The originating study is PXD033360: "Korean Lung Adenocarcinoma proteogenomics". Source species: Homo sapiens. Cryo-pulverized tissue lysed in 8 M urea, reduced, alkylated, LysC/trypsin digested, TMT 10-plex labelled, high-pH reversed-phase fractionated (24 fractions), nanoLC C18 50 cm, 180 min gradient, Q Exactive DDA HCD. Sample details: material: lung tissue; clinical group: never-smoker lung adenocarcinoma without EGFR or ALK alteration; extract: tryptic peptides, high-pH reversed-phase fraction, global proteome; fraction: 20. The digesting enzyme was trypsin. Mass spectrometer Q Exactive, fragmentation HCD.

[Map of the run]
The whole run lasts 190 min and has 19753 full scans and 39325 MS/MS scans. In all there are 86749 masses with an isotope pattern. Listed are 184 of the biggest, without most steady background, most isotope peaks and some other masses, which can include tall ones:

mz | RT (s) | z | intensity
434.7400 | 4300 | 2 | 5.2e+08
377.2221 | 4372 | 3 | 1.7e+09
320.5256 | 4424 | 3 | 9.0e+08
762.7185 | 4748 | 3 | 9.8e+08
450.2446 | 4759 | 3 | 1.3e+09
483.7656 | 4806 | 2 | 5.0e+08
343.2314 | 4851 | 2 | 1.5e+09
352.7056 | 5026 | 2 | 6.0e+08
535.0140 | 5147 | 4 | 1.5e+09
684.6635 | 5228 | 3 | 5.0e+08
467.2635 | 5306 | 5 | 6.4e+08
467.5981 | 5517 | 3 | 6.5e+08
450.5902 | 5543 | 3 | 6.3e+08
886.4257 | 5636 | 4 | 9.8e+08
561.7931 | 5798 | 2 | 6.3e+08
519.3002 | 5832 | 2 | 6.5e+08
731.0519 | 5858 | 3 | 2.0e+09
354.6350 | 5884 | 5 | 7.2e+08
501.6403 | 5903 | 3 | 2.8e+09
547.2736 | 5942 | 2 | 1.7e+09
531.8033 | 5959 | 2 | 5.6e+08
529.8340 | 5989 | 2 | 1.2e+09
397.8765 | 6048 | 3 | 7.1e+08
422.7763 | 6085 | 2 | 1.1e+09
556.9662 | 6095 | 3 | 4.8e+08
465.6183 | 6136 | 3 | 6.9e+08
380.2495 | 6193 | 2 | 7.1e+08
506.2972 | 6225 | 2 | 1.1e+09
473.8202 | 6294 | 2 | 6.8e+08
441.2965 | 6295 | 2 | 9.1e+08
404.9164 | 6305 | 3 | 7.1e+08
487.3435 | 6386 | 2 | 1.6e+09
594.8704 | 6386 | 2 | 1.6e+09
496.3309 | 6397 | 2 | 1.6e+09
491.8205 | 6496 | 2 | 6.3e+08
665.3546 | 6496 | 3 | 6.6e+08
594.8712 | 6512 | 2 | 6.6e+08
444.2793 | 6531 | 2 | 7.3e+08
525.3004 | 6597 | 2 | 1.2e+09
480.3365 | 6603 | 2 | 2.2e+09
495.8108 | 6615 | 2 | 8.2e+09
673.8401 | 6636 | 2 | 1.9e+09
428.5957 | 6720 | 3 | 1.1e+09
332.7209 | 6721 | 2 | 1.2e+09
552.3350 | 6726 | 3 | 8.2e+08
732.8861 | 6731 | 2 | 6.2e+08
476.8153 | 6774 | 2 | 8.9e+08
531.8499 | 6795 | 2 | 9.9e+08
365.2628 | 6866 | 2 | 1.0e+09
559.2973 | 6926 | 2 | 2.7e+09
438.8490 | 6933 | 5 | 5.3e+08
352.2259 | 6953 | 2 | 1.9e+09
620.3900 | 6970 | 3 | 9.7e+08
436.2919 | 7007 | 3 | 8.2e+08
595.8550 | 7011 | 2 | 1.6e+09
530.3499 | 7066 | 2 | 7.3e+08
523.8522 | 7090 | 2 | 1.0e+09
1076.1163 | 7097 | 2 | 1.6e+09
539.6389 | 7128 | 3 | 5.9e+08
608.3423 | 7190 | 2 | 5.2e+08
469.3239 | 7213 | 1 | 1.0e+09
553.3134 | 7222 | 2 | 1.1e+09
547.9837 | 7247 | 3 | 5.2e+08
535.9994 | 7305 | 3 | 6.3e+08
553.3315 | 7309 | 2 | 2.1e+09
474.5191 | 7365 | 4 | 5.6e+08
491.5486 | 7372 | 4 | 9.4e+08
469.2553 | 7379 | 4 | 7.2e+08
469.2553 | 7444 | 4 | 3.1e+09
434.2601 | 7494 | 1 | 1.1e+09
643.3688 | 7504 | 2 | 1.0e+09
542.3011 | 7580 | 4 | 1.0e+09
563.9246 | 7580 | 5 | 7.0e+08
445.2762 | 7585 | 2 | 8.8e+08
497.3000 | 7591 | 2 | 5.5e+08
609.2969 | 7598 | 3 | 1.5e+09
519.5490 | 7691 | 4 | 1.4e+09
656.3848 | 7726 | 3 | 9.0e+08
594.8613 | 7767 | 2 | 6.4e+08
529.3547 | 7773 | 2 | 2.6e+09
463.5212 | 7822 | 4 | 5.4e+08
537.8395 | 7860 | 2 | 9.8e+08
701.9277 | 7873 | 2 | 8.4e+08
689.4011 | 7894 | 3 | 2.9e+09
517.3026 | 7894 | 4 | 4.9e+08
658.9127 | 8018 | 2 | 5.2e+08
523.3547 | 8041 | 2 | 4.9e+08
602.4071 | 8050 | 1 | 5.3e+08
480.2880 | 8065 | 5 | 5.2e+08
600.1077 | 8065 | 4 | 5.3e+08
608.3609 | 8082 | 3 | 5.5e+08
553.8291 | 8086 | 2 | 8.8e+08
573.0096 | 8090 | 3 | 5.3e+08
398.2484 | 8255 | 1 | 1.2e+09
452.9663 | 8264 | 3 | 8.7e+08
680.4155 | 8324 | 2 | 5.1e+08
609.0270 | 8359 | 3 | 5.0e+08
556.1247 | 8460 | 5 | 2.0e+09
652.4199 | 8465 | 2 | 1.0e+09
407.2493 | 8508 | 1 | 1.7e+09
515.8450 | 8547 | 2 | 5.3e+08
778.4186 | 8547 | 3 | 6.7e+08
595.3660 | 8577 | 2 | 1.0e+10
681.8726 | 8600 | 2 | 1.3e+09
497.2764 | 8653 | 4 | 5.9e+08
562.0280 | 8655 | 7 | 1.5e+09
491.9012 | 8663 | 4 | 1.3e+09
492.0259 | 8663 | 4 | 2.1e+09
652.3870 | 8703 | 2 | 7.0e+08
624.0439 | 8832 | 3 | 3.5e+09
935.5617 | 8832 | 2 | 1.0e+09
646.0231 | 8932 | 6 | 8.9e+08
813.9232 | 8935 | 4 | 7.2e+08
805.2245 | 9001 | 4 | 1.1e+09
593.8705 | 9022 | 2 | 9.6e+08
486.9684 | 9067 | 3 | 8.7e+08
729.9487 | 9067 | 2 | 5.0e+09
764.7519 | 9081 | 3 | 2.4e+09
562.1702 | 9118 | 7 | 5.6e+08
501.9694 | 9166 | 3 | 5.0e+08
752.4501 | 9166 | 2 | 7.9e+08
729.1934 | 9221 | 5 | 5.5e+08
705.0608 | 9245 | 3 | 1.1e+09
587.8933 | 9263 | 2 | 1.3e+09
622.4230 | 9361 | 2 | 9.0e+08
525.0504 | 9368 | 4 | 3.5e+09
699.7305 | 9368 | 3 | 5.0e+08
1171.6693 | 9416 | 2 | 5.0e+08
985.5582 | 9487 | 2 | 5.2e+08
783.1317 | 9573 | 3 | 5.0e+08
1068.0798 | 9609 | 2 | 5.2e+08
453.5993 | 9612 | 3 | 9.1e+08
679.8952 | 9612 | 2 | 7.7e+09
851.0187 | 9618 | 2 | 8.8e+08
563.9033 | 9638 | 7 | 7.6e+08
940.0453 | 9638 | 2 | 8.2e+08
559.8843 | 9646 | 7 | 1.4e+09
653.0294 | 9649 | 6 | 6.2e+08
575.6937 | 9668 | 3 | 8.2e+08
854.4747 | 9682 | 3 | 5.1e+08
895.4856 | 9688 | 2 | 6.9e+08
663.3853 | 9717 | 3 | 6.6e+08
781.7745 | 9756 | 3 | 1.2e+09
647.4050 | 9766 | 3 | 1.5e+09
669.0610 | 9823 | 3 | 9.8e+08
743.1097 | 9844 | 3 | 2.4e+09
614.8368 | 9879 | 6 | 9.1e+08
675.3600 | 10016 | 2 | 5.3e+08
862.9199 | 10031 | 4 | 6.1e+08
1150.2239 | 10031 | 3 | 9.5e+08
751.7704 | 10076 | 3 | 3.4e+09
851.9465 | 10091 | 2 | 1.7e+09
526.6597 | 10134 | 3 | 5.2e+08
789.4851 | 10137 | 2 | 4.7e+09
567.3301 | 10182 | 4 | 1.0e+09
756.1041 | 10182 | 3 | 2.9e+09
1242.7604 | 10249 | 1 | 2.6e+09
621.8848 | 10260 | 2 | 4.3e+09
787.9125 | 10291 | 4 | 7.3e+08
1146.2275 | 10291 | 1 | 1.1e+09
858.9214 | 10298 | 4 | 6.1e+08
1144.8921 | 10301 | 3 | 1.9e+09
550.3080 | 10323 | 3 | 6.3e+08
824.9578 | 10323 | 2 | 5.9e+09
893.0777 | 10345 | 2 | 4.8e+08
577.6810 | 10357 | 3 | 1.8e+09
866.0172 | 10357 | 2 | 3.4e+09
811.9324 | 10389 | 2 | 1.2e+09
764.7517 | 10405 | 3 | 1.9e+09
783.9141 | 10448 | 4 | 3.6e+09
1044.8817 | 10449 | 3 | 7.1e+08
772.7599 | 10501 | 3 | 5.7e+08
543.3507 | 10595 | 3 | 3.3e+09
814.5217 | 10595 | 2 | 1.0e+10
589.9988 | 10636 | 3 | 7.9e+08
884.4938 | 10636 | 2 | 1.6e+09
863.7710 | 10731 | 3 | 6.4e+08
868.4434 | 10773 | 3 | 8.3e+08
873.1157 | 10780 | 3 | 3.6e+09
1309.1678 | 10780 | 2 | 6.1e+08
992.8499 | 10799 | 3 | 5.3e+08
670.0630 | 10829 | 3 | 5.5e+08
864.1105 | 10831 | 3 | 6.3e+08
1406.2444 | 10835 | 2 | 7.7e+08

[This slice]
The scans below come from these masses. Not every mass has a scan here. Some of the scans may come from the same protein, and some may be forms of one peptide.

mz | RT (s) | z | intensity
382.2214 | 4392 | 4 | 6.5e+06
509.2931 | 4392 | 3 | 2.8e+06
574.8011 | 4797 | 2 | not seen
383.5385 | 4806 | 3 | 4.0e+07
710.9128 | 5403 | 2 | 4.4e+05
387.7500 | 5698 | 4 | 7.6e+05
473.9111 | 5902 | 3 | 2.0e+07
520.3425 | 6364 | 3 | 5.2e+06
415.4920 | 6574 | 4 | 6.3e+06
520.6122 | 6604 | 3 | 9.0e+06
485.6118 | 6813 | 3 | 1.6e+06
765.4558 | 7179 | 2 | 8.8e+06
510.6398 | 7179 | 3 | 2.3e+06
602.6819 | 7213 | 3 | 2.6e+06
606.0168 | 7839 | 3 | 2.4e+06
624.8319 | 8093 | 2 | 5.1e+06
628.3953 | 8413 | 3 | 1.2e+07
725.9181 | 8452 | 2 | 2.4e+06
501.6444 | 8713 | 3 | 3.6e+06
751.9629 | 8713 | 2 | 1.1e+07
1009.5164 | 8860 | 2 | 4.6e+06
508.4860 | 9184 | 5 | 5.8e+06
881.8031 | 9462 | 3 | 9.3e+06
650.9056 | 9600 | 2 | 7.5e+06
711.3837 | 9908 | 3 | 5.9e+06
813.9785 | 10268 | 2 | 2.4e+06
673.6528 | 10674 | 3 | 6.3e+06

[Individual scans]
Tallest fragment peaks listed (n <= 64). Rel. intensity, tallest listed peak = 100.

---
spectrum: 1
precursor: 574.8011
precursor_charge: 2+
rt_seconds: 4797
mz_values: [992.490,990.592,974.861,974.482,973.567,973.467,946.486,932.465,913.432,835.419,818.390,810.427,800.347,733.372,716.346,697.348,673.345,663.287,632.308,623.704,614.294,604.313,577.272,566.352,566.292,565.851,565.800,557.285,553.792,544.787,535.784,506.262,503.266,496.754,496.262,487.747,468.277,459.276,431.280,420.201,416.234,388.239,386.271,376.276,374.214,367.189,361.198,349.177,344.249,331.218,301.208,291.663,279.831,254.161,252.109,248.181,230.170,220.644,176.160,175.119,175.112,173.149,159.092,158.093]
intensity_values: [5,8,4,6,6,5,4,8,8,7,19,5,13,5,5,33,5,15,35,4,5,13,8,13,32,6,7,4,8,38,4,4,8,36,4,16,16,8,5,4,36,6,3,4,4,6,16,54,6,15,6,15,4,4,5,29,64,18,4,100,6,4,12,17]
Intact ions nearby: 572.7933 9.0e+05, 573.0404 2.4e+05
Shortlist:
  [TMT6plex]-ADSEWRR [0.90]
From: Eukaryotic translation initiation factor 3 subunit A (EIF3A, Q14152) (or a close relative)
Annotated peaks:
175.119,y1
331.218,y2
733.372,y5
367.189,y5(2+)
301.208,b1
416.234,b2
503.266,b3
632.308,b4
818.390,b5
974.482,b6
487.747,b6(2+)
158.093,y1-17
716.346,y5-17
614.294,b4-18
388.239,a2
604.313,a4
565.800,prec-18(2+)
566.292,prec-17(2+)
159.092,W immonium
230.170,whole tag

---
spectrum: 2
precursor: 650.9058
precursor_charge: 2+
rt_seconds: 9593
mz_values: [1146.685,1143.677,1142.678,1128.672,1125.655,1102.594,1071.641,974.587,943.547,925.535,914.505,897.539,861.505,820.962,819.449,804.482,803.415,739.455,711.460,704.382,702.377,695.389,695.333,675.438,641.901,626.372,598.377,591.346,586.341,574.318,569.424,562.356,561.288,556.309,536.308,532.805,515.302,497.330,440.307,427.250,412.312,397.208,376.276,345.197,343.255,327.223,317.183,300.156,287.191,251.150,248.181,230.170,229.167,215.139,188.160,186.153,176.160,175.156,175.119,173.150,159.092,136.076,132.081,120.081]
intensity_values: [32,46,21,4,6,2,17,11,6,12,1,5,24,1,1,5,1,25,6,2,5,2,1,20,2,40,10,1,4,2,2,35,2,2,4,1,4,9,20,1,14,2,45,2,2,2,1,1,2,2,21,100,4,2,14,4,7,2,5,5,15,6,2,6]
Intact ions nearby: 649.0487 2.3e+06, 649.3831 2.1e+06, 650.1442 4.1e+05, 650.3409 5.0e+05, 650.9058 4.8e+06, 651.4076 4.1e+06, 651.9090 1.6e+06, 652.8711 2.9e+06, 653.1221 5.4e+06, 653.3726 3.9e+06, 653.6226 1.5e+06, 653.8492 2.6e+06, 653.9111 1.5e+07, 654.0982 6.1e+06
Shortlist:
  [TMT6plex]-PLGELWK[TMT6plex] [0.99]
From: Thymidylate kinase (DTYMK, P23919)
Annotated peaks:
376.276,y1
562.356,y2
675.438,y3
804.482,y4
861.505,y5
974.587,y6
327.223,b1
440.307,b2
497.330,b3
626.372,b4
739.455,b5
925.535,b6
412.312,a2
598.377,a4
711.460,a5
897.539,a6
641.901,prec-18(2+)
300.156,internal-LGE
159.092,W immonium
230.170,whole tag

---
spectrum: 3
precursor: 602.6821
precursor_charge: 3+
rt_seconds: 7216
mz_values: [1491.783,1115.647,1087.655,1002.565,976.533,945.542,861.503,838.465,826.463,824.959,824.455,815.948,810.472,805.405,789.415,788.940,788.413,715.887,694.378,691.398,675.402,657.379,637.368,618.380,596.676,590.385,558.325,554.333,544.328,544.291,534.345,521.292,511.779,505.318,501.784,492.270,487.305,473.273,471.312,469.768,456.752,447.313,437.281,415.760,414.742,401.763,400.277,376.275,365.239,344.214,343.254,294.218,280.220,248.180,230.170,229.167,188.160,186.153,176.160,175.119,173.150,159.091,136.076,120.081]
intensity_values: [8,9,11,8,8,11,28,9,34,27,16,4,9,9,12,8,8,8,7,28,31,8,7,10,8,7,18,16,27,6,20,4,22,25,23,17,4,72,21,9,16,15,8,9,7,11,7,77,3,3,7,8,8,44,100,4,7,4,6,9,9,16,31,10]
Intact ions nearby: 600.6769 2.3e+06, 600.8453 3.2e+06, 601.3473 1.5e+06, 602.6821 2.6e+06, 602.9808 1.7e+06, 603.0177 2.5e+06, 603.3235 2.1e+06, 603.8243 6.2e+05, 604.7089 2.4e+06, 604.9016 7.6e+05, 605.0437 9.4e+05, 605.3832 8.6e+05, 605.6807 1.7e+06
Shortlist:
  [TMT6plex]-K[TMT6plex]NEDGLWEK[TMT6plex] [0.99]
From: Protein N-terminal asparagine amidohydrolase (NTAN1, Q96AB6)
Annotated peaks:
376.275,y1
505.318,y2
691.398,y3
861.503,y5
976.533,y6
294.218,b1(2+)
415.760,b3(2+)
945.542,b4
473.273,b4(2+)
1002.565,b5
501.784,b5(2+)
1115.647,b6
558.325,b6(2+)
715.887,b8(2+)
487.305,y2-18
1087.655,a6
596.676,prec-18(3+)
159.091,W immonium
230.170,whole tag

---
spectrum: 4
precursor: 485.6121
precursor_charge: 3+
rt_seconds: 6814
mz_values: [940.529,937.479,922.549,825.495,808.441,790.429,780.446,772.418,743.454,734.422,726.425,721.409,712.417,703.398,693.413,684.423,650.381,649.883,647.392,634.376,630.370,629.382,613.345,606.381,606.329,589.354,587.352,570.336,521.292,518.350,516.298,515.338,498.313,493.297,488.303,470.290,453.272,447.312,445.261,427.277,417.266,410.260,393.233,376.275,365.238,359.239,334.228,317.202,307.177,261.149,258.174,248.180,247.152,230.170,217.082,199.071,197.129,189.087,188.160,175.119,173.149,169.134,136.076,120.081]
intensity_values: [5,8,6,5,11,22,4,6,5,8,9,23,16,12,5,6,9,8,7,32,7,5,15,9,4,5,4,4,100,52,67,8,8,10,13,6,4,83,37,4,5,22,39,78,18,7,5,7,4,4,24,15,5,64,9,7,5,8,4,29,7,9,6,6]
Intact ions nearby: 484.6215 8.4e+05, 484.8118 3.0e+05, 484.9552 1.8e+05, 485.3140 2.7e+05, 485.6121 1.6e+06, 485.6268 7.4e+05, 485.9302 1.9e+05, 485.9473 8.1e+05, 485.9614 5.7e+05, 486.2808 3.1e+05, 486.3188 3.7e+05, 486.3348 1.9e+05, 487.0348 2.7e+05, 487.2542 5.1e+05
Shortlist:
  [TMT6plex]-YQLSSEAAK[TMT6plex] [0.99]
From: Vacuolar protein sorting-associated protein 45 (VPS45, Q9NRW7)
Annotated peaks:
376.275,y1
447.312,y2
518.350,y3
647.392,y4
734.422,y5
393.233,b1
521.292,b2
634.376,b3
721.409,b4
808.441,b5
937.479,b6
629.382,y4-18
630.370,y4-17
703.398,b4-18
790.429,b5-18
365.238,a1
493.297,a2
606.381,a3
693.413,a4
780.446,a5
189.087,internal-SE-28
199.071,internal-SE-18
217.082,internal-SE
136.076,Y immonium
230.170,whole tag

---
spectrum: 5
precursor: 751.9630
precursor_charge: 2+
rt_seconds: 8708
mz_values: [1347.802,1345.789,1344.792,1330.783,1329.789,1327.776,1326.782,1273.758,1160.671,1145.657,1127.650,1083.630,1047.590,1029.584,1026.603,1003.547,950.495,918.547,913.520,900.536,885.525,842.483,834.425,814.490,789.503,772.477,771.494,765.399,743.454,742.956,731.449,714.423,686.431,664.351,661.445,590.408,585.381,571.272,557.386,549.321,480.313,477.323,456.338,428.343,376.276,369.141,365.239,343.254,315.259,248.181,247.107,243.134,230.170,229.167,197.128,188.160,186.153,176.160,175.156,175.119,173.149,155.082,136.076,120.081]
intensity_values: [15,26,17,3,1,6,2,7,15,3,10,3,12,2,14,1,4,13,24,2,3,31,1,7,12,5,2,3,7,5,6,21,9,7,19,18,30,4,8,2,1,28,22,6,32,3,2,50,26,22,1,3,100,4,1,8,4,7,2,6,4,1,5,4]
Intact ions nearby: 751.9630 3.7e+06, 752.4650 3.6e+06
Shortlist:
  [TMT6plex]-LLEEQALTK[TMT6plex] [0.99]
From: Protein FAM98B (FAM98B, Q52LJ0)
Annotated peaks:
376.276,y1
477.323,y2
590.408,y3
661.445,y4
789.503,y5
918.547,y6
1047.590,y7
1160.671,y8
343.254,b1
456.338,b2
585.381,b3
714.423,b4
842.483,b5
913.520,b6
1026.603,b7
1127.650,b8
771.494,y5-18
772.477,y5-17
900.536,y6-18
1029.584,y7-18
315.259,a1
428.343,a2
557.386,a3
686.431,a4
814.490,a5
885.525,a6
742.956,prec-18(2+)
743.454,prec-17(2+)
243.134,internal-LE
230.170,whole tag

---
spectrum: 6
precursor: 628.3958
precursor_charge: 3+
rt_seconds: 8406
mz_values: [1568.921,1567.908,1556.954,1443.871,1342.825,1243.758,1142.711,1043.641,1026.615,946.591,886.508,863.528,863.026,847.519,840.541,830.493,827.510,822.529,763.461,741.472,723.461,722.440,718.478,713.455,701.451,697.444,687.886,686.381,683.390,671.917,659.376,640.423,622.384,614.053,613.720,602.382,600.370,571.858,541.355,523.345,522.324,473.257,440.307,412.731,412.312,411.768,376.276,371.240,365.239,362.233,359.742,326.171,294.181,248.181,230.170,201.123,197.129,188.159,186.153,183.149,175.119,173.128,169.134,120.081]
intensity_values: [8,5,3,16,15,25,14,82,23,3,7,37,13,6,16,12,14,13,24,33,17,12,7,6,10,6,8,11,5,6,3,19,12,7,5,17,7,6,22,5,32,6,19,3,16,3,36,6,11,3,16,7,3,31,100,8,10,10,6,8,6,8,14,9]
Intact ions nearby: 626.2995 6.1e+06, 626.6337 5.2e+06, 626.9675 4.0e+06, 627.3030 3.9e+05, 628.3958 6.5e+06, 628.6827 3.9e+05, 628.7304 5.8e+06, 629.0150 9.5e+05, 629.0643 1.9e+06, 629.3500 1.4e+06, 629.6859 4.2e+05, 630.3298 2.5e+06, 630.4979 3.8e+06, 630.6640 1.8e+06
Shortlist:
  [TMT6plex]-PITVTVPVEVSRK[TMT6plex] [0.99]
From: Clusterin (CLU, P10909)
Annotated peaks:
376.276,y1
718.478,y4
359.742,y4(2+)
847.519,y5
946.591,y6
1043.641,y7
522.324,y7(2+)
1142.711,y8
571.858,y8(2+)
1243.758,y9
622.384,y9(2+)
1342.825,y10
671.917,y10(2+)
1443.871,y11
722.440,y11(2+)
1556.954,y12
440.307,b2
541.355,b3
640.423,b4
741.472,b5
840.541,b6
602.382,y3-17
701.451,y4-17
830.493,y5-17
1026.615,y7-17
523.345,b3-18
723.461,b5-18
822.529,b6-18
412.312,a2
169.134,internal-VP-28
173.128,internal-TV-28
197.129,internal-VP
201.123,internal-TV
326.171,internal-PVE
230.170,whole tag

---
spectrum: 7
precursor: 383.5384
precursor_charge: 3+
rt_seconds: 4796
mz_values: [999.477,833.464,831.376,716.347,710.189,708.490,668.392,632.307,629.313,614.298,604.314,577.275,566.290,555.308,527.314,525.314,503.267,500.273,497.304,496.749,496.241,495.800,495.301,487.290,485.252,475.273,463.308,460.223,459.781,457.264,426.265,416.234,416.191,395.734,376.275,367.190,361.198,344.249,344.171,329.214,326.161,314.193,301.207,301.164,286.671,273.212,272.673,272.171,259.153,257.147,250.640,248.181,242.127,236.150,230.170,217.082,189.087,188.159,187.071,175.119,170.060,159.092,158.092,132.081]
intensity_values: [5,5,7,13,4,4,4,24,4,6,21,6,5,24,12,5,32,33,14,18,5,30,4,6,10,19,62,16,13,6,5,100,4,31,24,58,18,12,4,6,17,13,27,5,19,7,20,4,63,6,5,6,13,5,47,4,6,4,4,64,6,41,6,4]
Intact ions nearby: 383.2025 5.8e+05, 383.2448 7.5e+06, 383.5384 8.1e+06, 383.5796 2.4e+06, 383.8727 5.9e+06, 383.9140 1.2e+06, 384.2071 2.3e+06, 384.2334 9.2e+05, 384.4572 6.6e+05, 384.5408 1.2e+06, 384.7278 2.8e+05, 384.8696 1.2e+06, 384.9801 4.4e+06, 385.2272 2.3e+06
The same neutral mass as scan 1, at another charge and at about the same time. The peaks in common include that scan's b1, b2, b3, b4, y1 and y5(2+).
Shortlist:
  [TMT6plex]-ADSEWRR [0.90]
From: Eukaryotic translation initiation factor 3 subunit A (EIF3A, Q14152) (or a close relative)
Annotated peaks:
175.119,y1
259.153,y3(2+)
367.190,y5(2+)
301.207,b1
416.234,b2
503.267,b3
632.307,b4
158.092,y1-17
314.193,y2-17
500.273,y3-17
250.640,y3-17(2+)
629.313,y4-17
716.347,y5-17
831.376,y6-17
416.191,y6-17(2+)
485.252,b3-18
614.298,b4-18
273.212,a1
475.273,a3
604.314,a4
189.087,internal-SE-28
217.082,internal-SE
159.092,W immonium
230.170,whole tag

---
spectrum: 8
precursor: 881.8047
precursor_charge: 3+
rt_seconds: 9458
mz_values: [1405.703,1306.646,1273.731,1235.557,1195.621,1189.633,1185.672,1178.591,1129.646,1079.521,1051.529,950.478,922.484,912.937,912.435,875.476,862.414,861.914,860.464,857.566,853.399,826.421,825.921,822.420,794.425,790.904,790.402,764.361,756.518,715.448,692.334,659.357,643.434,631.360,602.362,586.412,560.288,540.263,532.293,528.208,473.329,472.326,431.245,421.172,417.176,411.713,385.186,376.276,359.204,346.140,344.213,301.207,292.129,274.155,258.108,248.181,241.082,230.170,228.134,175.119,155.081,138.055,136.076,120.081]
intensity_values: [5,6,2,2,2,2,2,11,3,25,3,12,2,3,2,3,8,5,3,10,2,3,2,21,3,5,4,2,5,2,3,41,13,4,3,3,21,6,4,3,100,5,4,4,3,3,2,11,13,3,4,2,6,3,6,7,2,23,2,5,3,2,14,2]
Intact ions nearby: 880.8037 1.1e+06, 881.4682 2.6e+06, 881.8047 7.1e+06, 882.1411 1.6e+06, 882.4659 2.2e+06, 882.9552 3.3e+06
Shortlist:
  [TMT6plex]-NSEVYQEVQAM[Oxidation]FDTLGIPK[TMT6plex] [0.90]
From: Protein FAM98B (FAM98B, Q52LJ0)
Annotated peaks:
376.276,y1
473.329,y2
586.412,y3
643.434,y4
756.518,y5
857.566,y6
344.213,b1
431.245,b2
560.288,b3
659.357,b4
822.420,b5
950.478,b6
1079.521,b7
1178.591,b8
1306.646,b9
1273.731,y10-64
532.293,a3
631.360,a4
794.425,a5
922.484,a6
1051.529,a7
860.464,prec-64(3+)
228.134,internal-VQ
258.108,internal-QE
292.129,internal-YQ
421.172,internal-YQE
120.081,F immonium
136.076,Y immonium
230.170,whole tag

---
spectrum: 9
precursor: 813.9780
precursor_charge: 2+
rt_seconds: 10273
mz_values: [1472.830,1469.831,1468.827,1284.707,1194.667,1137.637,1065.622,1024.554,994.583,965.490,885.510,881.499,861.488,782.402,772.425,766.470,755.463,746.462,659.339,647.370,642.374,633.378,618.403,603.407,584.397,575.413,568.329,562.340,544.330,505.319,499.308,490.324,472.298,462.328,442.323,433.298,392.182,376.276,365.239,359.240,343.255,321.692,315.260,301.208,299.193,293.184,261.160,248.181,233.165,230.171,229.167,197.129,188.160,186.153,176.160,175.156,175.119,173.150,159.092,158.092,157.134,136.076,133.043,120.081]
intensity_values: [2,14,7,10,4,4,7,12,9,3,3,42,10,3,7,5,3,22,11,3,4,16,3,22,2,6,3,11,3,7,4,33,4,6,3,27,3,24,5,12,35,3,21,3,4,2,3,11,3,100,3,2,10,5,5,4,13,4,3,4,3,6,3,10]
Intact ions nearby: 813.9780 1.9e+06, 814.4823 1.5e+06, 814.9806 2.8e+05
Shortlist:
  [TMT6plex]-LFLYDIAEGK[TMT6plex] [0.99]
From: Serine/threonine-protein kinase MRCK alpha (CDC42BPA, Q5VT25)
Annotated peaks:
376.276,y1
433.298,y2
562.340,y3
633.378,y4
746.462,y5
861.488,y6
1024.554,y7
1137.637,y8
1284.707,y9
343.255,b1
490.324,b2
603.407,b3
766.470,b4
881.499,b5
994.583,b6
1065.622,b7
1194.667,b8
544.330,y3-18
315.260,a1
462.328,a2
575.413,a3
233.165,internal-FL-28
261.160,internal-FL
392.182,internal-LYD
120.081,F immonium
136.076,Y immonium
230.171,whole tag

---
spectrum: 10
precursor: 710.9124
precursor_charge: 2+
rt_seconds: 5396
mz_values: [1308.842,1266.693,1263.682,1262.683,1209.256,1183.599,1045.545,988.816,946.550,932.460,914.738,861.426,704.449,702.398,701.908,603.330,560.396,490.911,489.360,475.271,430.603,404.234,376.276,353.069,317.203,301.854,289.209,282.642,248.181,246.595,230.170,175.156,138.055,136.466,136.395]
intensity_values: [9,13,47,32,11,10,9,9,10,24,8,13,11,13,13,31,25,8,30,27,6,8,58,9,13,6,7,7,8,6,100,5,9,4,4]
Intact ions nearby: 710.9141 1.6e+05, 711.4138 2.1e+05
Shortlist:
  [TMT6plex]-SSAQNGSALK[TMT6plex] [0.99]
From: Serine/threonine-protein kinase MRCK alpha (CDC42BPA, Q5VT25)
Annotated peaks:
376.276,y1
489.360,y2
560.396,y3
704.449,y5
946.550,y7
317.203,b1
404.234,b2
475.271,b3
603.330,b4
861.426,b7
932.460,b8
1045.545,b9
289.209,a1
701.908,prec-18(2+)
702.398,prec-17(2+)
230.170,whole tag

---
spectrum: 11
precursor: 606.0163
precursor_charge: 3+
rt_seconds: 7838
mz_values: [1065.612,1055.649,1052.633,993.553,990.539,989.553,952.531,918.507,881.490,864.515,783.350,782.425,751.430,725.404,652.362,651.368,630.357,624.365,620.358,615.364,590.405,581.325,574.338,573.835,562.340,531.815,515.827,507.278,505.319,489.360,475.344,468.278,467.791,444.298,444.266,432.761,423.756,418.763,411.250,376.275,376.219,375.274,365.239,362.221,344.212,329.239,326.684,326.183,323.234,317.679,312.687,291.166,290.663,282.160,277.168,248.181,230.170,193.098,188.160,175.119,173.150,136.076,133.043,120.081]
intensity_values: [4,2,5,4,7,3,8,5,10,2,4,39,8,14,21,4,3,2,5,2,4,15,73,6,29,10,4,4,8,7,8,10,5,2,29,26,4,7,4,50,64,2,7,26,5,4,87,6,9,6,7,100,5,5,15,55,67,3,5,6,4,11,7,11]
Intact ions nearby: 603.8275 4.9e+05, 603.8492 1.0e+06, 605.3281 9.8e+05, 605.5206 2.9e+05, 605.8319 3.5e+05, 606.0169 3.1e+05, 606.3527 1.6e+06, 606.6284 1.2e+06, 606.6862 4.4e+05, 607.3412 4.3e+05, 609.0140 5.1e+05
Shortlist:
  [TMT6plex]-VN[Deamidated]HAVLAVGYGEK[TMT6plex] [0.99]
From: Pro-cathepsin H (CTSH, P09668)
Annotated peaks:
376.275,y1
505.319,y2
562.340,y3
725.404,y4
782.425,y5
881.490,y6
952.531,y7
1065.612,y8
329.239,b1
444.266,b2
581.325,b3
291.166,b3(2+)
652.362,b4
326.684,b4(2+)
751.430,b5
376.219,b5(2+)
864.515,b6
432.761,b6(2+)
468.278,b7(2+)
573.835,y9-18(2+)
282.160,b3-18(2+)
317.679,b4-18(2+)
423.756,b6-18(2+)
624.365,a4
136.076,Y immonium
230.170,whole tag

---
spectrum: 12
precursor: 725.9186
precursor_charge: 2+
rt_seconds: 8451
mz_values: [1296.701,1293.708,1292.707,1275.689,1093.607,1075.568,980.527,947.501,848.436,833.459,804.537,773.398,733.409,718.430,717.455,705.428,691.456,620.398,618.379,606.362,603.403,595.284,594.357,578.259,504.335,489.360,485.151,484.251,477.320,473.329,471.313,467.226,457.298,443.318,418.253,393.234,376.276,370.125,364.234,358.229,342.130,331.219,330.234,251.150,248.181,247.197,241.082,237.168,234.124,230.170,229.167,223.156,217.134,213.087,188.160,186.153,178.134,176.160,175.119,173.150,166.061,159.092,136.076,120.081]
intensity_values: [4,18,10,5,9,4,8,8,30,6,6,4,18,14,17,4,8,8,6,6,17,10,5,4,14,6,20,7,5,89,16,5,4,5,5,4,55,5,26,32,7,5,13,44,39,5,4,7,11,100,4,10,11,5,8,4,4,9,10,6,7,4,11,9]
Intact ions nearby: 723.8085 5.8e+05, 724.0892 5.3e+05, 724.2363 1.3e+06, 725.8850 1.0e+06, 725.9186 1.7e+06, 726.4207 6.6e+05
Shortlist:
  [TMT6plex]-QLFDDVQK[TMT6plex] [0.99]
From: Unconventional myosin-Vc (MYO5C, Q9NQX4)
Annotated peaks:
376.276,y1
504.335,y2
603.403,y3
718.430,y4
833.459,y5
980.527,y6
1093.607,y7
358.229,b1
471.313,b2
618.379,b3
733.409,b4
848.436,b5
947.501,b6
1075.568,b7
330.234,a1
443.318,a2
120.081,F immonium
230.170,whole tag

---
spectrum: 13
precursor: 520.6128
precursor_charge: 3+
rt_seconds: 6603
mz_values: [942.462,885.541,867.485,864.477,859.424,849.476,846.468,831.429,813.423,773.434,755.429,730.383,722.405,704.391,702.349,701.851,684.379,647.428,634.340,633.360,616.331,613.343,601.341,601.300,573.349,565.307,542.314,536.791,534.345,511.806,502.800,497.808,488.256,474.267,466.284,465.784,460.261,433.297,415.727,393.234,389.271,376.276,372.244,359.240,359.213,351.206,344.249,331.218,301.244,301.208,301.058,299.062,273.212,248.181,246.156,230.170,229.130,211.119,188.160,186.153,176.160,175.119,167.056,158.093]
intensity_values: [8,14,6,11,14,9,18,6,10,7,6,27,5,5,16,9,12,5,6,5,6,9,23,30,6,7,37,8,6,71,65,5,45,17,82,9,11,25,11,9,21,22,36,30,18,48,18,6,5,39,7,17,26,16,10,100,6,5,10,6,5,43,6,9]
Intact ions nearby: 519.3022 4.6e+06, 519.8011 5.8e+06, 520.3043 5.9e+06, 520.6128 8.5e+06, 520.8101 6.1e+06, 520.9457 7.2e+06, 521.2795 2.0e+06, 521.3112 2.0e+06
Shortlist:
  [TMT6plex]-EELEEARDIAR [0.99]
From: Eukaryotic translation initiation factor 4 gamma 1 (EIF4G1, Q04637)
Annotated peaks:
175.119,y1
246.156,y2
359.240,y3
474.267,y4
351.206,y6(2+)
415.727,y7(2+)
536.791,y9(2+)
359.213,b1
488.256,b2
601.341,b3
730.383,b4
859.424,b5
601.300,b8(2+)
158.093,y1-17
229.130,y2-17
613.343,y5-17
684.379,y6-17
813.423,y7-17
942.462,y8-17
331.218,a1
460.261,a2
573.349,a3
831.429,a5
230.170,whole tag

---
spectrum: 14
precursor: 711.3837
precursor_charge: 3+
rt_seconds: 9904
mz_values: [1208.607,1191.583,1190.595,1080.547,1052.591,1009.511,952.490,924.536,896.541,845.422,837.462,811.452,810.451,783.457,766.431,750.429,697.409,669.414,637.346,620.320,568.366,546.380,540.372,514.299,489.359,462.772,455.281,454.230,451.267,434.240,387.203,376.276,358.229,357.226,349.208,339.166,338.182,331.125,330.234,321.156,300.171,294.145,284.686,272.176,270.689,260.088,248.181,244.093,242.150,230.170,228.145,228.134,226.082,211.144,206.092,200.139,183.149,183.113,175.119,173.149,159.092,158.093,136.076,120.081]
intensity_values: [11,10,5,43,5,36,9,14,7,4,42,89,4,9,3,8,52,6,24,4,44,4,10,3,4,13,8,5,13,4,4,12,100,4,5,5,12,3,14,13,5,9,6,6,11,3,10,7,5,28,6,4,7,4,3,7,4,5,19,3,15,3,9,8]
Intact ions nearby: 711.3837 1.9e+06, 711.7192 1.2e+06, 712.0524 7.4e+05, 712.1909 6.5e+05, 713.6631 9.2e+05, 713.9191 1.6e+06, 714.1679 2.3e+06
Shortlist:
  [TMT6plex]-QPLENLQAGDSIWIYR [0.99]
From: Sciellin (SCEL, O95171)
Annotated peaks:
175.119,y1
338.182,y2
451.267,y3
637.346,y4
750.429,y5
837.462,y6
952.490,y7
1009.511,y8
1080.547,y9
1208.607,y10
358.229,b1
455.281,b2
568.366,b3
697.409,b4
811.452,b5
924.536,b6
1052.591,b7
158.093,y1-17
321.156,y2-17
434.240,y3-17
620.320,y4-17
1190.595,y10-18
1191.583,y10-17
330.234,a1
540.372,a3
669.414,a4
783.457,a5
896.541,a6
183.149,internal-PL-28
200.139,internal-NL-28
211.144,internal-PL
226.082,internal-EN-18
228.134,internal-NL
242.150,internal-LQ
244.093,internal-EN
260.088,internal-GDS
272.176,internal-IW-28
300.171,internal-IW
331.125,internal-AGDS
387.203,internal-SIW
454.230,internal-PLEN
136.076,Y immonium
159.092,W immonium
230.170,whole tag

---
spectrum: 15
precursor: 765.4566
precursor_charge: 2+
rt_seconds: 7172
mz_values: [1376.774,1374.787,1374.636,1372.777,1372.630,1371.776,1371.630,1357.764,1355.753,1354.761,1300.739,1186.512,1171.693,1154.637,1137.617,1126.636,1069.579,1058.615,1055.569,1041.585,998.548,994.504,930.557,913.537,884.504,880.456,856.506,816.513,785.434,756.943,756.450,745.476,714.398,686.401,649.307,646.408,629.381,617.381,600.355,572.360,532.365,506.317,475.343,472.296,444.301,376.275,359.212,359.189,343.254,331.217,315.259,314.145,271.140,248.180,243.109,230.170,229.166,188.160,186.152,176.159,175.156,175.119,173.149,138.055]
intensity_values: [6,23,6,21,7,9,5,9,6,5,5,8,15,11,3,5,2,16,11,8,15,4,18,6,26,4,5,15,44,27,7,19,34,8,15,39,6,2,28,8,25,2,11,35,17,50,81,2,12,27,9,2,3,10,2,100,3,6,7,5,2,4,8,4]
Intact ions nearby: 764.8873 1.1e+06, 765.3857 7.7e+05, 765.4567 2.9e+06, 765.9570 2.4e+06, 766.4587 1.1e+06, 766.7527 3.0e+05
Shortlist:
  [TMT6plex]-EIQNAVNGVK[TMT6plex] [0.99]
From: Clusterin (CLU, P10909)
Annotated peaks:
376.275,y1
475.343,y2
532.365,y3
646.408,y4
745.476,y5
816.513,y6
930.557,y7
1058.615,y8
1171.693,y9
359.212,b1
472.296,b2
600.355,b3
714.398,b4
785.434,b5
884.504,b6
998.548,b7
1055.569,b8
1154.637,b9
629.381,y4-17
913.537,y7-17
1041.585,y8-17
1137.617,b9-17
331.217,a1
444.301,a2
572.360,a3
686.401,a4
856.506,a6
1126.636,a9
756.450,prec-18(2+)
756.943,prec-17(2+)
243.109,internal-QN
271.140,internal-VNG
314.145,internal-QNA
230.170,whole tag

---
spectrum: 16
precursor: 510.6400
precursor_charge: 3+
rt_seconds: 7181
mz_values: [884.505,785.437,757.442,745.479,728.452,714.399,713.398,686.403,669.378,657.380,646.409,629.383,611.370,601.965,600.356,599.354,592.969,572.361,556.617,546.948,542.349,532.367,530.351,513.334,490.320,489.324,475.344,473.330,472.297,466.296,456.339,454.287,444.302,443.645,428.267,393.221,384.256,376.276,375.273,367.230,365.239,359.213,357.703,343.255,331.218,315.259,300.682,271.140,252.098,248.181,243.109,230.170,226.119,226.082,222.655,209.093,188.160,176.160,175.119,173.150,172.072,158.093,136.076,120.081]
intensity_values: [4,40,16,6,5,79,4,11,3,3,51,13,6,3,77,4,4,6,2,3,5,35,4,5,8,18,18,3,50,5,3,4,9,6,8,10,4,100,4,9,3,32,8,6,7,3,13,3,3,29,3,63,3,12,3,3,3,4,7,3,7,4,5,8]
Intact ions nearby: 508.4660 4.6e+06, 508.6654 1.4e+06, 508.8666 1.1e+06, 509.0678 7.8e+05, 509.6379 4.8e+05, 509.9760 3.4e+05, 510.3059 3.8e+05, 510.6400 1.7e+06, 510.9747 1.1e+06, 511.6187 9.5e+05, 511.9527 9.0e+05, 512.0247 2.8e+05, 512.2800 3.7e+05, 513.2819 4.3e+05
Same neutral mass as scan 15, at another charge and at about the same time. The peaks in common include that scan's b4, b5, b6, y1, y2, y3, y4 and y5.
Shortlist:
  [TMT6plex]-EIQNAVNGVK[TMT6plex] [0.99]
From: Clusterin (CLU, P10909)
Annotated peaks:
376.276,y1
475.344,y2
532.367,y3
646.409,y4
745.479,y5
359.213,b1
472.297,b2
600.356,b3
714.399,b4
785.437,b5
884.505,b6
629.383,y4-17
728.452,y5-17
454.287,b2-18
331.218,a1
444.302,a2
572.361,a3
686.403,a4
757.442,a5
172.072,internal-NG
243.109,internal-QN
271.140,internal-VNG
230.170,whole tag

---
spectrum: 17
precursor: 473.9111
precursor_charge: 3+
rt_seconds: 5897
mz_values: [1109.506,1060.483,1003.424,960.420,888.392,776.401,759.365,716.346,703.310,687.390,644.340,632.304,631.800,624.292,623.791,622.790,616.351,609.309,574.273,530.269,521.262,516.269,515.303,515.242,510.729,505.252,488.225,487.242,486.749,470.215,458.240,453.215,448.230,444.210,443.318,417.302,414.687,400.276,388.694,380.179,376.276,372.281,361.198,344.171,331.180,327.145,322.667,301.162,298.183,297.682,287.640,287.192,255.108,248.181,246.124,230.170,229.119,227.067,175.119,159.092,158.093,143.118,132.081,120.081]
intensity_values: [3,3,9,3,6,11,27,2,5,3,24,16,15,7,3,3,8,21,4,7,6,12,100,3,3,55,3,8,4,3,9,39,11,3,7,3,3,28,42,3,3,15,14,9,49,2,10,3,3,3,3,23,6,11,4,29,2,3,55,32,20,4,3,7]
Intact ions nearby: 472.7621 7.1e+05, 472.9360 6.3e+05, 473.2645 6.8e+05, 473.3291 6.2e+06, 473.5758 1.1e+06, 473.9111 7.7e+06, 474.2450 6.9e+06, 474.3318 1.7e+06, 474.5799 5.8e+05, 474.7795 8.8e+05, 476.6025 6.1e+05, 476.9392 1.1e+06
Shortlist:
  [TMT6plex]-GLDEDRGSWR [0.99]
From: Eukaryotic translation initiation factor 3 subunit A (EIF3A, Q14152)
Annotated peaks:
175.119,y1
361.198,y2
448.230,y3
505.252,y4
331.180,y5(2+)
388.694,y6(2+)
453.215,y7(2+)
510.729,y8(2+)
287.192,b1
400.276,b2
515.303,b3
644.340,b4
759.365,b5
458.240,b6(2+)
486.749,b7(2+)
530.269,b8(2+)
158.093,y1-17
344.171,y2-17
487.242,y4-18
488.225,y4-17
322.667,y5-17(2+)
380.179,y6-17(2+)
888.392,y7-17
444.210,y7-18(2+)
1003.424,y8-17
521.262,b8-18(2+)
372.281,a2
616.351,a4
229.119,internal-LD
301.162,internal-RGS
159.092,W immonium
230.170,whole tag

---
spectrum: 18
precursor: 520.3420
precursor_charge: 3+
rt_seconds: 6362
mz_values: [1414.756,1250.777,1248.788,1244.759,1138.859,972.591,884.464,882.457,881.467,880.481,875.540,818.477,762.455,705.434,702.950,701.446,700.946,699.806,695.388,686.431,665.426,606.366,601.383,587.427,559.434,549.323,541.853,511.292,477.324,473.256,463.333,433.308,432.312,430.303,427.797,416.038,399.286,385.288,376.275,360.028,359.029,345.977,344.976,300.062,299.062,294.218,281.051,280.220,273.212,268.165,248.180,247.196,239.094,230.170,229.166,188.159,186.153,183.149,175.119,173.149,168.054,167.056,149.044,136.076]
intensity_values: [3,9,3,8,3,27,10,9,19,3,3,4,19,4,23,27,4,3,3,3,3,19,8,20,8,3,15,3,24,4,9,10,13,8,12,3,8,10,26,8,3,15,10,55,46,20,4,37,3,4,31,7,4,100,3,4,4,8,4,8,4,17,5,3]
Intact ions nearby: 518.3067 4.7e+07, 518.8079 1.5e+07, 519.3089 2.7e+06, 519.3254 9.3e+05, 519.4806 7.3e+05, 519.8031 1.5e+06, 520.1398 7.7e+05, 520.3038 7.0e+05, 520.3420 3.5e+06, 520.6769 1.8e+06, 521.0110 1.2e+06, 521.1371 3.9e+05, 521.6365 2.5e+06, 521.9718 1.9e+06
Shortlist:
  [TMT6plex]-K[TMT6plex]PLGVETK[TMT6plex] [0.99]
From: Sciellin (SCEL, O95171)
Annotated peaks:
376.275,y1
477.324,y2
606.366,y3
705.434,y4
762.455,y5
875.540,y6
972.591,y7
587.427,b1
294.218,b1(2+)
399.286,b3(2+)
427.797,b4(2+)
541.853,b6(2+)
559.434,a1
268.165,internal-PLG
230.170,whole tag

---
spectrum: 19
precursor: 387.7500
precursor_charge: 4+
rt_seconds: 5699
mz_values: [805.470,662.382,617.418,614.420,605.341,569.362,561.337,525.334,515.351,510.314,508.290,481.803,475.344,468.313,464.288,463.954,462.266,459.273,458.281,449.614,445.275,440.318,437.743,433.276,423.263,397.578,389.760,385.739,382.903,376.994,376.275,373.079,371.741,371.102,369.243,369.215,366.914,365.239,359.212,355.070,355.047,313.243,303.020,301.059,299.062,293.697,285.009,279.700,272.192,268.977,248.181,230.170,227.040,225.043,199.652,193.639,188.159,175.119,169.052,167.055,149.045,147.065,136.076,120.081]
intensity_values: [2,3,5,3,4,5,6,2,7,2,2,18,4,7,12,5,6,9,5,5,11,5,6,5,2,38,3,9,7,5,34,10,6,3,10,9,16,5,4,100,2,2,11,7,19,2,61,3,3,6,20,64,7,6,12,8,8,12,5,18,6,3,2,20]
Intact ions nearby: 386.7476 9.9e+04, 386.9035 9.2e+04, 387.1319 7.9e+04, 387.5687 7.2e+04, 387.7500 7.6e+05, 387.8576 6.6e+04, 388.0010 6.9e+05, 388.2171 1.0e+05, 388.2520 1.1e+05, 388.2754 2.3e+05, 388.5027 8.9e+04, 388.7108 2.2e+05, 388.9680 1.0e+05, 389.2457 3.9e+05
Shortlist:
  [TMT6plex]-RVTPSFVRK[TMT6plex] [0.99]
From: Unconventional myosin-Vc (MYO5C, Q9NQX4)
Annotated peaks:
376.275,y1
389.760,y4(2+)
433.276,y5(2+)
481.803,y6(2+)
193.639,b1(2+)
293.697,b3(2+)
385.739,b5(2+)
459.273,b6(2+)
515.351,y2-17
614.420,y3-17
468.313,b2-17
569.362,b3-17
120.081,F immonium
230.170,whole tag

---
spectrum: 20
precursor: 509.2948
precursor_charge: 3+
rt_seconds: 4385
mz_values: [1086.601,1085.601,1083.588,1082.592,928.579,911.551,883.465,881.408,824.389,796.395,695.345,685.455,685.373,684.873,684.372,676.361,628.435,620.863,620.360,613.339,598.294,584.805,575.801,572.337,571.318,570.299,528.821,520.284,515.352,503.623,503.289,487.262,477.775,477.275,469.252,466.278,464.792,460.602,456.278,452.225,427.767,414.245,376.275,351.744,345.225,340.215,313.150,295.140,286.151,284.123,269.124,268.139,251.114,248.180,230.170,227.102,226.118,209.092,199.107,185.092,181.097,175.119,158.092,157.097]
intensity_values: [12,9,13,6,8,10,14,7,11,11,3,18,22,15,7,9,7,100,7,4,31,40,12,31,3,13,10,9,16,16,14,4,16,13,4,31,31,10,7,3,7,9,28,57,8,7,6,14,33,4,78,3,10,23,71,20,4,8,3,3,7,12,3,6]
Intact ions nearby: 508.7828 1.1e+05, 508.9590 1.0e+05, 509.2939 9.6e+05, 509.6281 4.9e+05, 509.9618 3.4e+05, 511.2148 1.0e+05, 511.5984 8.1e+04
Shortlist:
  ERPSQPEGLRK[TMT6plex] [0.99]
From: Eukaryotic translation initiation factor 4 gamma 1 (EIF4G1, Q04637)
Annotated peaks:
376.275,y1
351.744,y4(2+)
928.579,y6
464.792,y6(2+)
528.821,y7(2+)
572.337,y8(2+)
620.863,y9(2+)
414.245,y9(3+)
466.278,y10(3+)
286.151,b2
598.294,b5
695.345,b6
824.389,b7
881.408,b8
575.801,b10(2+)
515.352,y2-17
628.435,y3-17
685.455,y4-17
911.551,y6-17
456.278,y6-17(2+)
268.139,b2-18
269.124,b2-17
452.225,b4-18
570.299,a5
796.395,a7
503.289,prec-18(3+)
157.097,internal-PS-28
185.092,internal-PS
199.107,internal-PE-28
209.092,internal-PE-18
226.118,internal-QP
227.102,internal-PE
284.123,internal-PEG
295.140,internal-PSQ-18
313.150,internal-PSQ
469.252,internal-RPSQ
230.170,whole tag
503.623,prec-18(3+)+i

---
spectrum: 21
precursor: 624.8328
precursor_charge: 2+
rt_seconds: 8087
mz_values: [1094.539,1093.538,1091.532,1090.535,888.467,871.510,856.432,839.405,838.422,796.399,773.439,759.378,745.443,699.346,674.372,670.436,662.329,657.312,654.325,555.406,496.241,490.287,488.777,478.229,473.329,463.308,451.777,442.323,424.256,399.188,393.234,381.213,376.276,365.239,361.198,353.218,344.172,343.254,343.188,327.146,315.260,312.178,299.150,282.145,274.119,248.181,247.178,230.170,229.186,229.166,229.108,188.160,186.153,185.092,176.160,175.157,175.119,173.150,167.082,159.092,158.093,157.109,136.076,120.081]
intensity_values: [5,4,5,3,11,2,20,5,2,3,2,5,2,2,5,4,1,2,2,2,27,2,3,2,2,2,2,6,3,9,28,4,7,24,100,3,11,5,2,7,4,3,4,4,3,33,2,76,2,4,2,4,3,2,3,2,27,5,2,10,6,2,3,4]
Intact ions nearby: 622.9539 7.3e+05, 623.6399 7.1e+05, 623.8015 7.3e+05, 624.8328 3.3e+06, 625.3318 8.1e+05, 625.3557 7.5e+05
Shortlist:
  [TMT6plex]-YPPSVDWR [0.99]
From: Pro-cathepsin H (CTSH, P09668)
Annotated peaks:
175.119,y1
361.198,y2
662.329,y5
759.378,y6
856.432,y7
393.234,b1
490.287,b2
674.372,b4
773.439,b5
888.467,b6
157.109,y1-18
158.093,y1-17
343.188,y2-18
344.172,y2-17
838.422,y7-18
839.405,y7-17
365.239,a1
745.443,a5
167.082,internal-PS-18
185.092,internal-PS
282.145,internal-PPS
381.213,internal-PPSV
399.188,internal-PSVD
496.241,internal-PPSVD
136.076,Y immonium
159.092,W immonium
230.170,whole tag

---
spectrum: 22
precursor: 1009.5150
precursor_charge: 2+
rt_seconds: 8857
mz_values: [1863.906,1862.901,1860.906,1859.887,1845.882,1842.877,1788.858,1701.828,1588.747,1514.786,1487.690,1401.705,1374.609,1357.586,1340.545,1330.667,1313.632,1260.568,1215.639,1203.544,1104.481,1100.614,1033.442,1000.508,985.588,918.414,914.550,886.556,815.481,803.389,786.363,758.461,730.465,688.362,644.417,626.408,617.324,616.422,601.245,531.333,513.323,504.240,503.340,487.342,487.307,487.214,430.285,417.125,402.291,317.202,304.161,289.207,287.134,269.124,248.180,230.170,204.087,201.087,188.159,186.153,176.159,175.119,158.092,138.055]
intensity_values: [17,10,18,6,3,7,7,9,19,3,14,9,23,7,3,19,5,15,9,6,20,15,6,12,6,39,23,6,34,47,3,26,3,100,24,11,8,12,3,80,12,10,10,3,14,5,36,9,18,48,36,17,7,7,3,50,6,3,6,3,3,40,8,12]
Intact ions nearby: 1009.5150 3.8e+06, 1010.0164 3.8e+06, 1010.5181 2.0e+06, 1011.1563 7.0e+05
Shortlist:
  [TMT6plex]-SLTINGVADDDALAEER [0.99]
From: DnaJ homolog subfamily B member 6 (DNAJB6, O75190)
Annotated peaks:
175.119,y1
304.161,y2
504.240,y4
617.324,y5
688.362,y6
803.389,y7
918.414,y8
1033.442,y9
1104.481,y10
1203.544,y11
1260.568,y12
1374.609,y13
1487.690,y14
1588.747,y15
1701.828,y16
317.202,b1
430.285,b2
531.333,b3
644.417,b4
758.461,b5
815.481,b6
914.550,b7
985.588,b8
1100.614,b9
1215.639,b10
1330.667,b11
1401.705,b12
1514.786,b13
158.092,y1-17
287.134,y2-17
487.214,y4-17
786.363,y7-17
1357.586,y13-17
513.323,b3-18
626.408,b4-18
1313.632,b11-17
289.207,a1
402.291,a2
503.340,a3
616.422,a4
730.465,a5
886.556,a7
1000.508,prec-18(2+)
201.087,internal-AE
417.125,internal-ADDD
230.170,whole tag

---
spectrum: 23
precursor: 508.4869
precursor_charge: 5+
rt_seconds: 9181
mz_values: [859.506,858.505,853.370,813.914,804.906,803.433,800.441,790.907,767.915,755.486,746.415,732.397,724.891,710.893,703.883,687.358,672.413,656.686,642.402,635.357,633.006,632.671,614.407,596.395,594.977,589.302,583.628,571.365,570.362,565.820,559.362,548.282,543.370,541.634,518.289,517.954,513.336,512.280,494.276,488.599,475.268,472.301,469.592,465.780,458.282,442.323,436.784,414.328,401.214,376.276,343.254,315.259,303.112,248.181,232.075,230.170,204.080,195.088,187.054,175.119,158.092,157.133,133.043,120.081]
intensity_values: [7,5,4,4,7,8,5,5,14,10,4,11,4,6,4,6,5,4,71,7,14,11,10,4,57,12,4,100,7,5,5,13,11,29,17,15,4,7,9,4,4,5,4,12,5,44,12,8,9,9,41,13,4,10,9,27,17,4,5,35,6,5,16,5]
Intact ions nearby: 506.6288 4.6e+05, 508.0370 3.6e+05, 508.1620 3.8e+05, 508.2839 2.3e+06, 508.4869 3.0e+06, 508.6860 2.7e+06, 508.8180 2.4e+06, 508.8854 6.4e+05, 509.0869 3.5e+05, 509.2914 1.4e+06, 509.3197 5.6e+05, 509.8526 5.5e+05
Shortlist:
  [TMT6plex]-LVEALC[Carbamidomethyl]AAGHRAELLRFPER selected as M+1 [0.99]
From: Thymidylate kinase (DTYMK, P23919)
Annotated peaks:
175.119,y1
401.214,y3
548.282,y4
465.780,y7(2+)
565.820,y9(2+)
475.268,y11(3+)
494.276,y12(3+)
517.954,y13(3+)
541.634,y14(3+)
594.977,y15(3+)
632.671,y16(3+)
343.254,b1
442.323,b2
571.365,b3
642.402,b4
755.486,b5
158.092,y1-17
687.358,y5-17
800.441,y6-17
635.357,y10-17(2+)
703.883,y11-17(2+)
767.915,y13-17(2+)
803.433,y14-17(2+)
315.259,a1
414.328,a2
543.370,a3
614.407,a4
195.088,internal-GH
204.080,internal-C[Carbamidomethyl]A-28
232.075,internal-C[Carbamidomethyl]A
303.112,internal-C[Carbamidomethyl]AA
120.081,F immonium
133.043,C(cam) immonium
230.170,whole tag
518.289,y13(3+)+i
633.006,y16(3+)+i

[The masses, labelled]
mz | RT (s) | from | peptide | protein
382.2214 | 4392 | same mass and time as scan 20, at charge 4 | ERPSQPEGLRK[TMT6plex] | EIF4G1
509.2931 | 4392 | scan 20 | ERPSQPEGLRK[TMT6plex] | EIF4G1
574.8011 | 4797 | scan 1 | [TMT6plex]-ADSEWRR | EIF3A (or a close relative)
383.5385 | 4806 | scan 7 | [TMT6plex]-ADSEWRR | EIF3A (or a close relative)
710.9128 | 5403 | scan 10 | [TMT6plex]-SSAQNGSALK[TMT6plex] | CDC42BPA
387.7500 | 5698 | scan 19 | [TMT6plex]-RVTPSFVRK[TMT6plex] | MYO5C
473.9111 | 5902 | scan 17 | [TMT6plex]-GLDEDRGSWR | EIF3A
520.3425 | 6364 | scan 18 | [TMT6plex]-K[TMT6plex]PLGVETK[TMT6plex] | SCEL
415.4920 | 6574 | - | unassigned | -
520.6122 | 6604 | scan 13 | [TMT6plex]-EELEEARDIAR | EIF4G1
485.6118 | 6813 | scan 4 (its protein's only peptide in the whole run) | [TMT6plex]-YQLSSEAAK[TMT6plex] | VPS45 (rests on one peptide)
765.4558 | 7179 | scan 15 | [TMT6plex]-EIQNAVNGVK[TMT6plex] | CLU
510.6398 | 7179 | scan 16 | [TMT6plex]-EIQNAVNGVK[TMT6plex] | CLU
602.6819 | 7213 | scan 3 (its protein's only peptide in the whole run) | [TMT6plex]-K[TMT6plex]NEDGLWEK[TMT6plex] | NTAN1 (rests on one peptide)
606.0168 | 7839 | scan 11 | [TMT6plex]-VN[Deamidated]HAVLAVGYGEK[TMT6plex] | CTSH
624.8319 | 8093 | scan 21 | [TMT6plex]-YPPSVDWR | CTSH
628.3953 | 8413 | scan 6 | [TMT6plex]-PITVTVPVEVSRK[TMT6plex] | CLU
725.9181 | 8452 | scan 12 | [TMT6plex]-QLFDDVQK[TMT6plex] | MYO5C
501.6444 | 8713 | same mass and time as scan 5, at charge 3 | [TMT6plex]-LLEEQALTK[TMT6plex] | FAM98B
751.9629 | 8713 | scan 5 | [TMT6plex]-LLEEQALTK[TMT6plex] | FAM98B
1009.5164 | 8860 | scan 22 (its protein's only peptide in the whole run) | [TMT6plex]-SLTINGVADDDALAEER | DNAJB6 (rests on one peptide)
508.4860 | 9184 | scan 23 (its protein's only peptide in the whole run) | [TMT6plex]-LVEALC[Carbamidomethyl]AAGHRAELLRFPER selected as M+1 | DTYMK (rests on one peptide)
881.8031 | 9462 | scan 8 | [TMT6plex]-NSEVYQEVQAM[Oxidation]FDTLGIPK[TMT6plex] | FAM98B
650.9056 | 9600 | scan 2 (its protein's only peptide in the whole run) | [TMT6plex]-PLGELWK[TMT6plex] | DTYMK (rests on one peptide)
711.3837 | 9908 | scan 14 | [TMT6plex]-QPLENLQAGDSIWIYR | SCEL
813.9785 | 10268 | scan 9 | [TMT6plex]-LFLYDIAEGK[TMT6plex] | CDC42BPA
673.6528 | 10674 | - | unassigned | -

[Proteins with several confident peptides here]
- Scans 1, 7 and 17: 2 peptides of Eukaryotic translation initiation factor 3 subunit A (EIF3A, Q14152). These scans cover residues 905-911 and 1021-1030 of its 1382 residues. 1 of the peptides could also come from a close relative.
- Scans 2 and 23: 2 peptides of Thymidylate kinase (DTYMK, P23919). These scans cover residues 26-45 and 206-212 of its 212 residues.
- Scans 5 and 8: 2 peptides of Protein FAM98B (FAM98B, Q52LJ0). These scans cover residues 29-37 and 143-161 of its 433 residues.
- Scans 6, 15 and 16: 2 peptides of Clusterin (CLU, P10909). These scans cover residues 45-54 and 414-426 of its 449 residues.
- Scans 9 and 10: 2 peptides of Serine/threonine-protein kinase MRCK alpha (CDC42BPA, Q5VT25). These scans cover residues 1113-1122 and 1638-1647 of its 1732 residues.
- Scans 11 and 21: 2 peptides of Pro-cathepsin H (CTSH, P09668). These scans cover residues 116-123 and 279-291 of its 335 residues.
- Scans 12 and 19: 2 peptides of Unconventional myosin-Vc (MYO5C, Q9NQX4). These scans cover residues 996-1003 and 1682-1690 of its 1742 residues.
- Scans 13 and 20: 2 peptides of Eukaryotic translation initiation factor 4 gamma 1 (EIF4G1, Q04637). These scans cover residues 882-892 and 1196-1206 of its 1599 residues.
- Scans 14 and 18: 2 peptides of Sciellin (SCEL, O95171). These scans cover residues 626-633 and 655-670 of its 688 residues.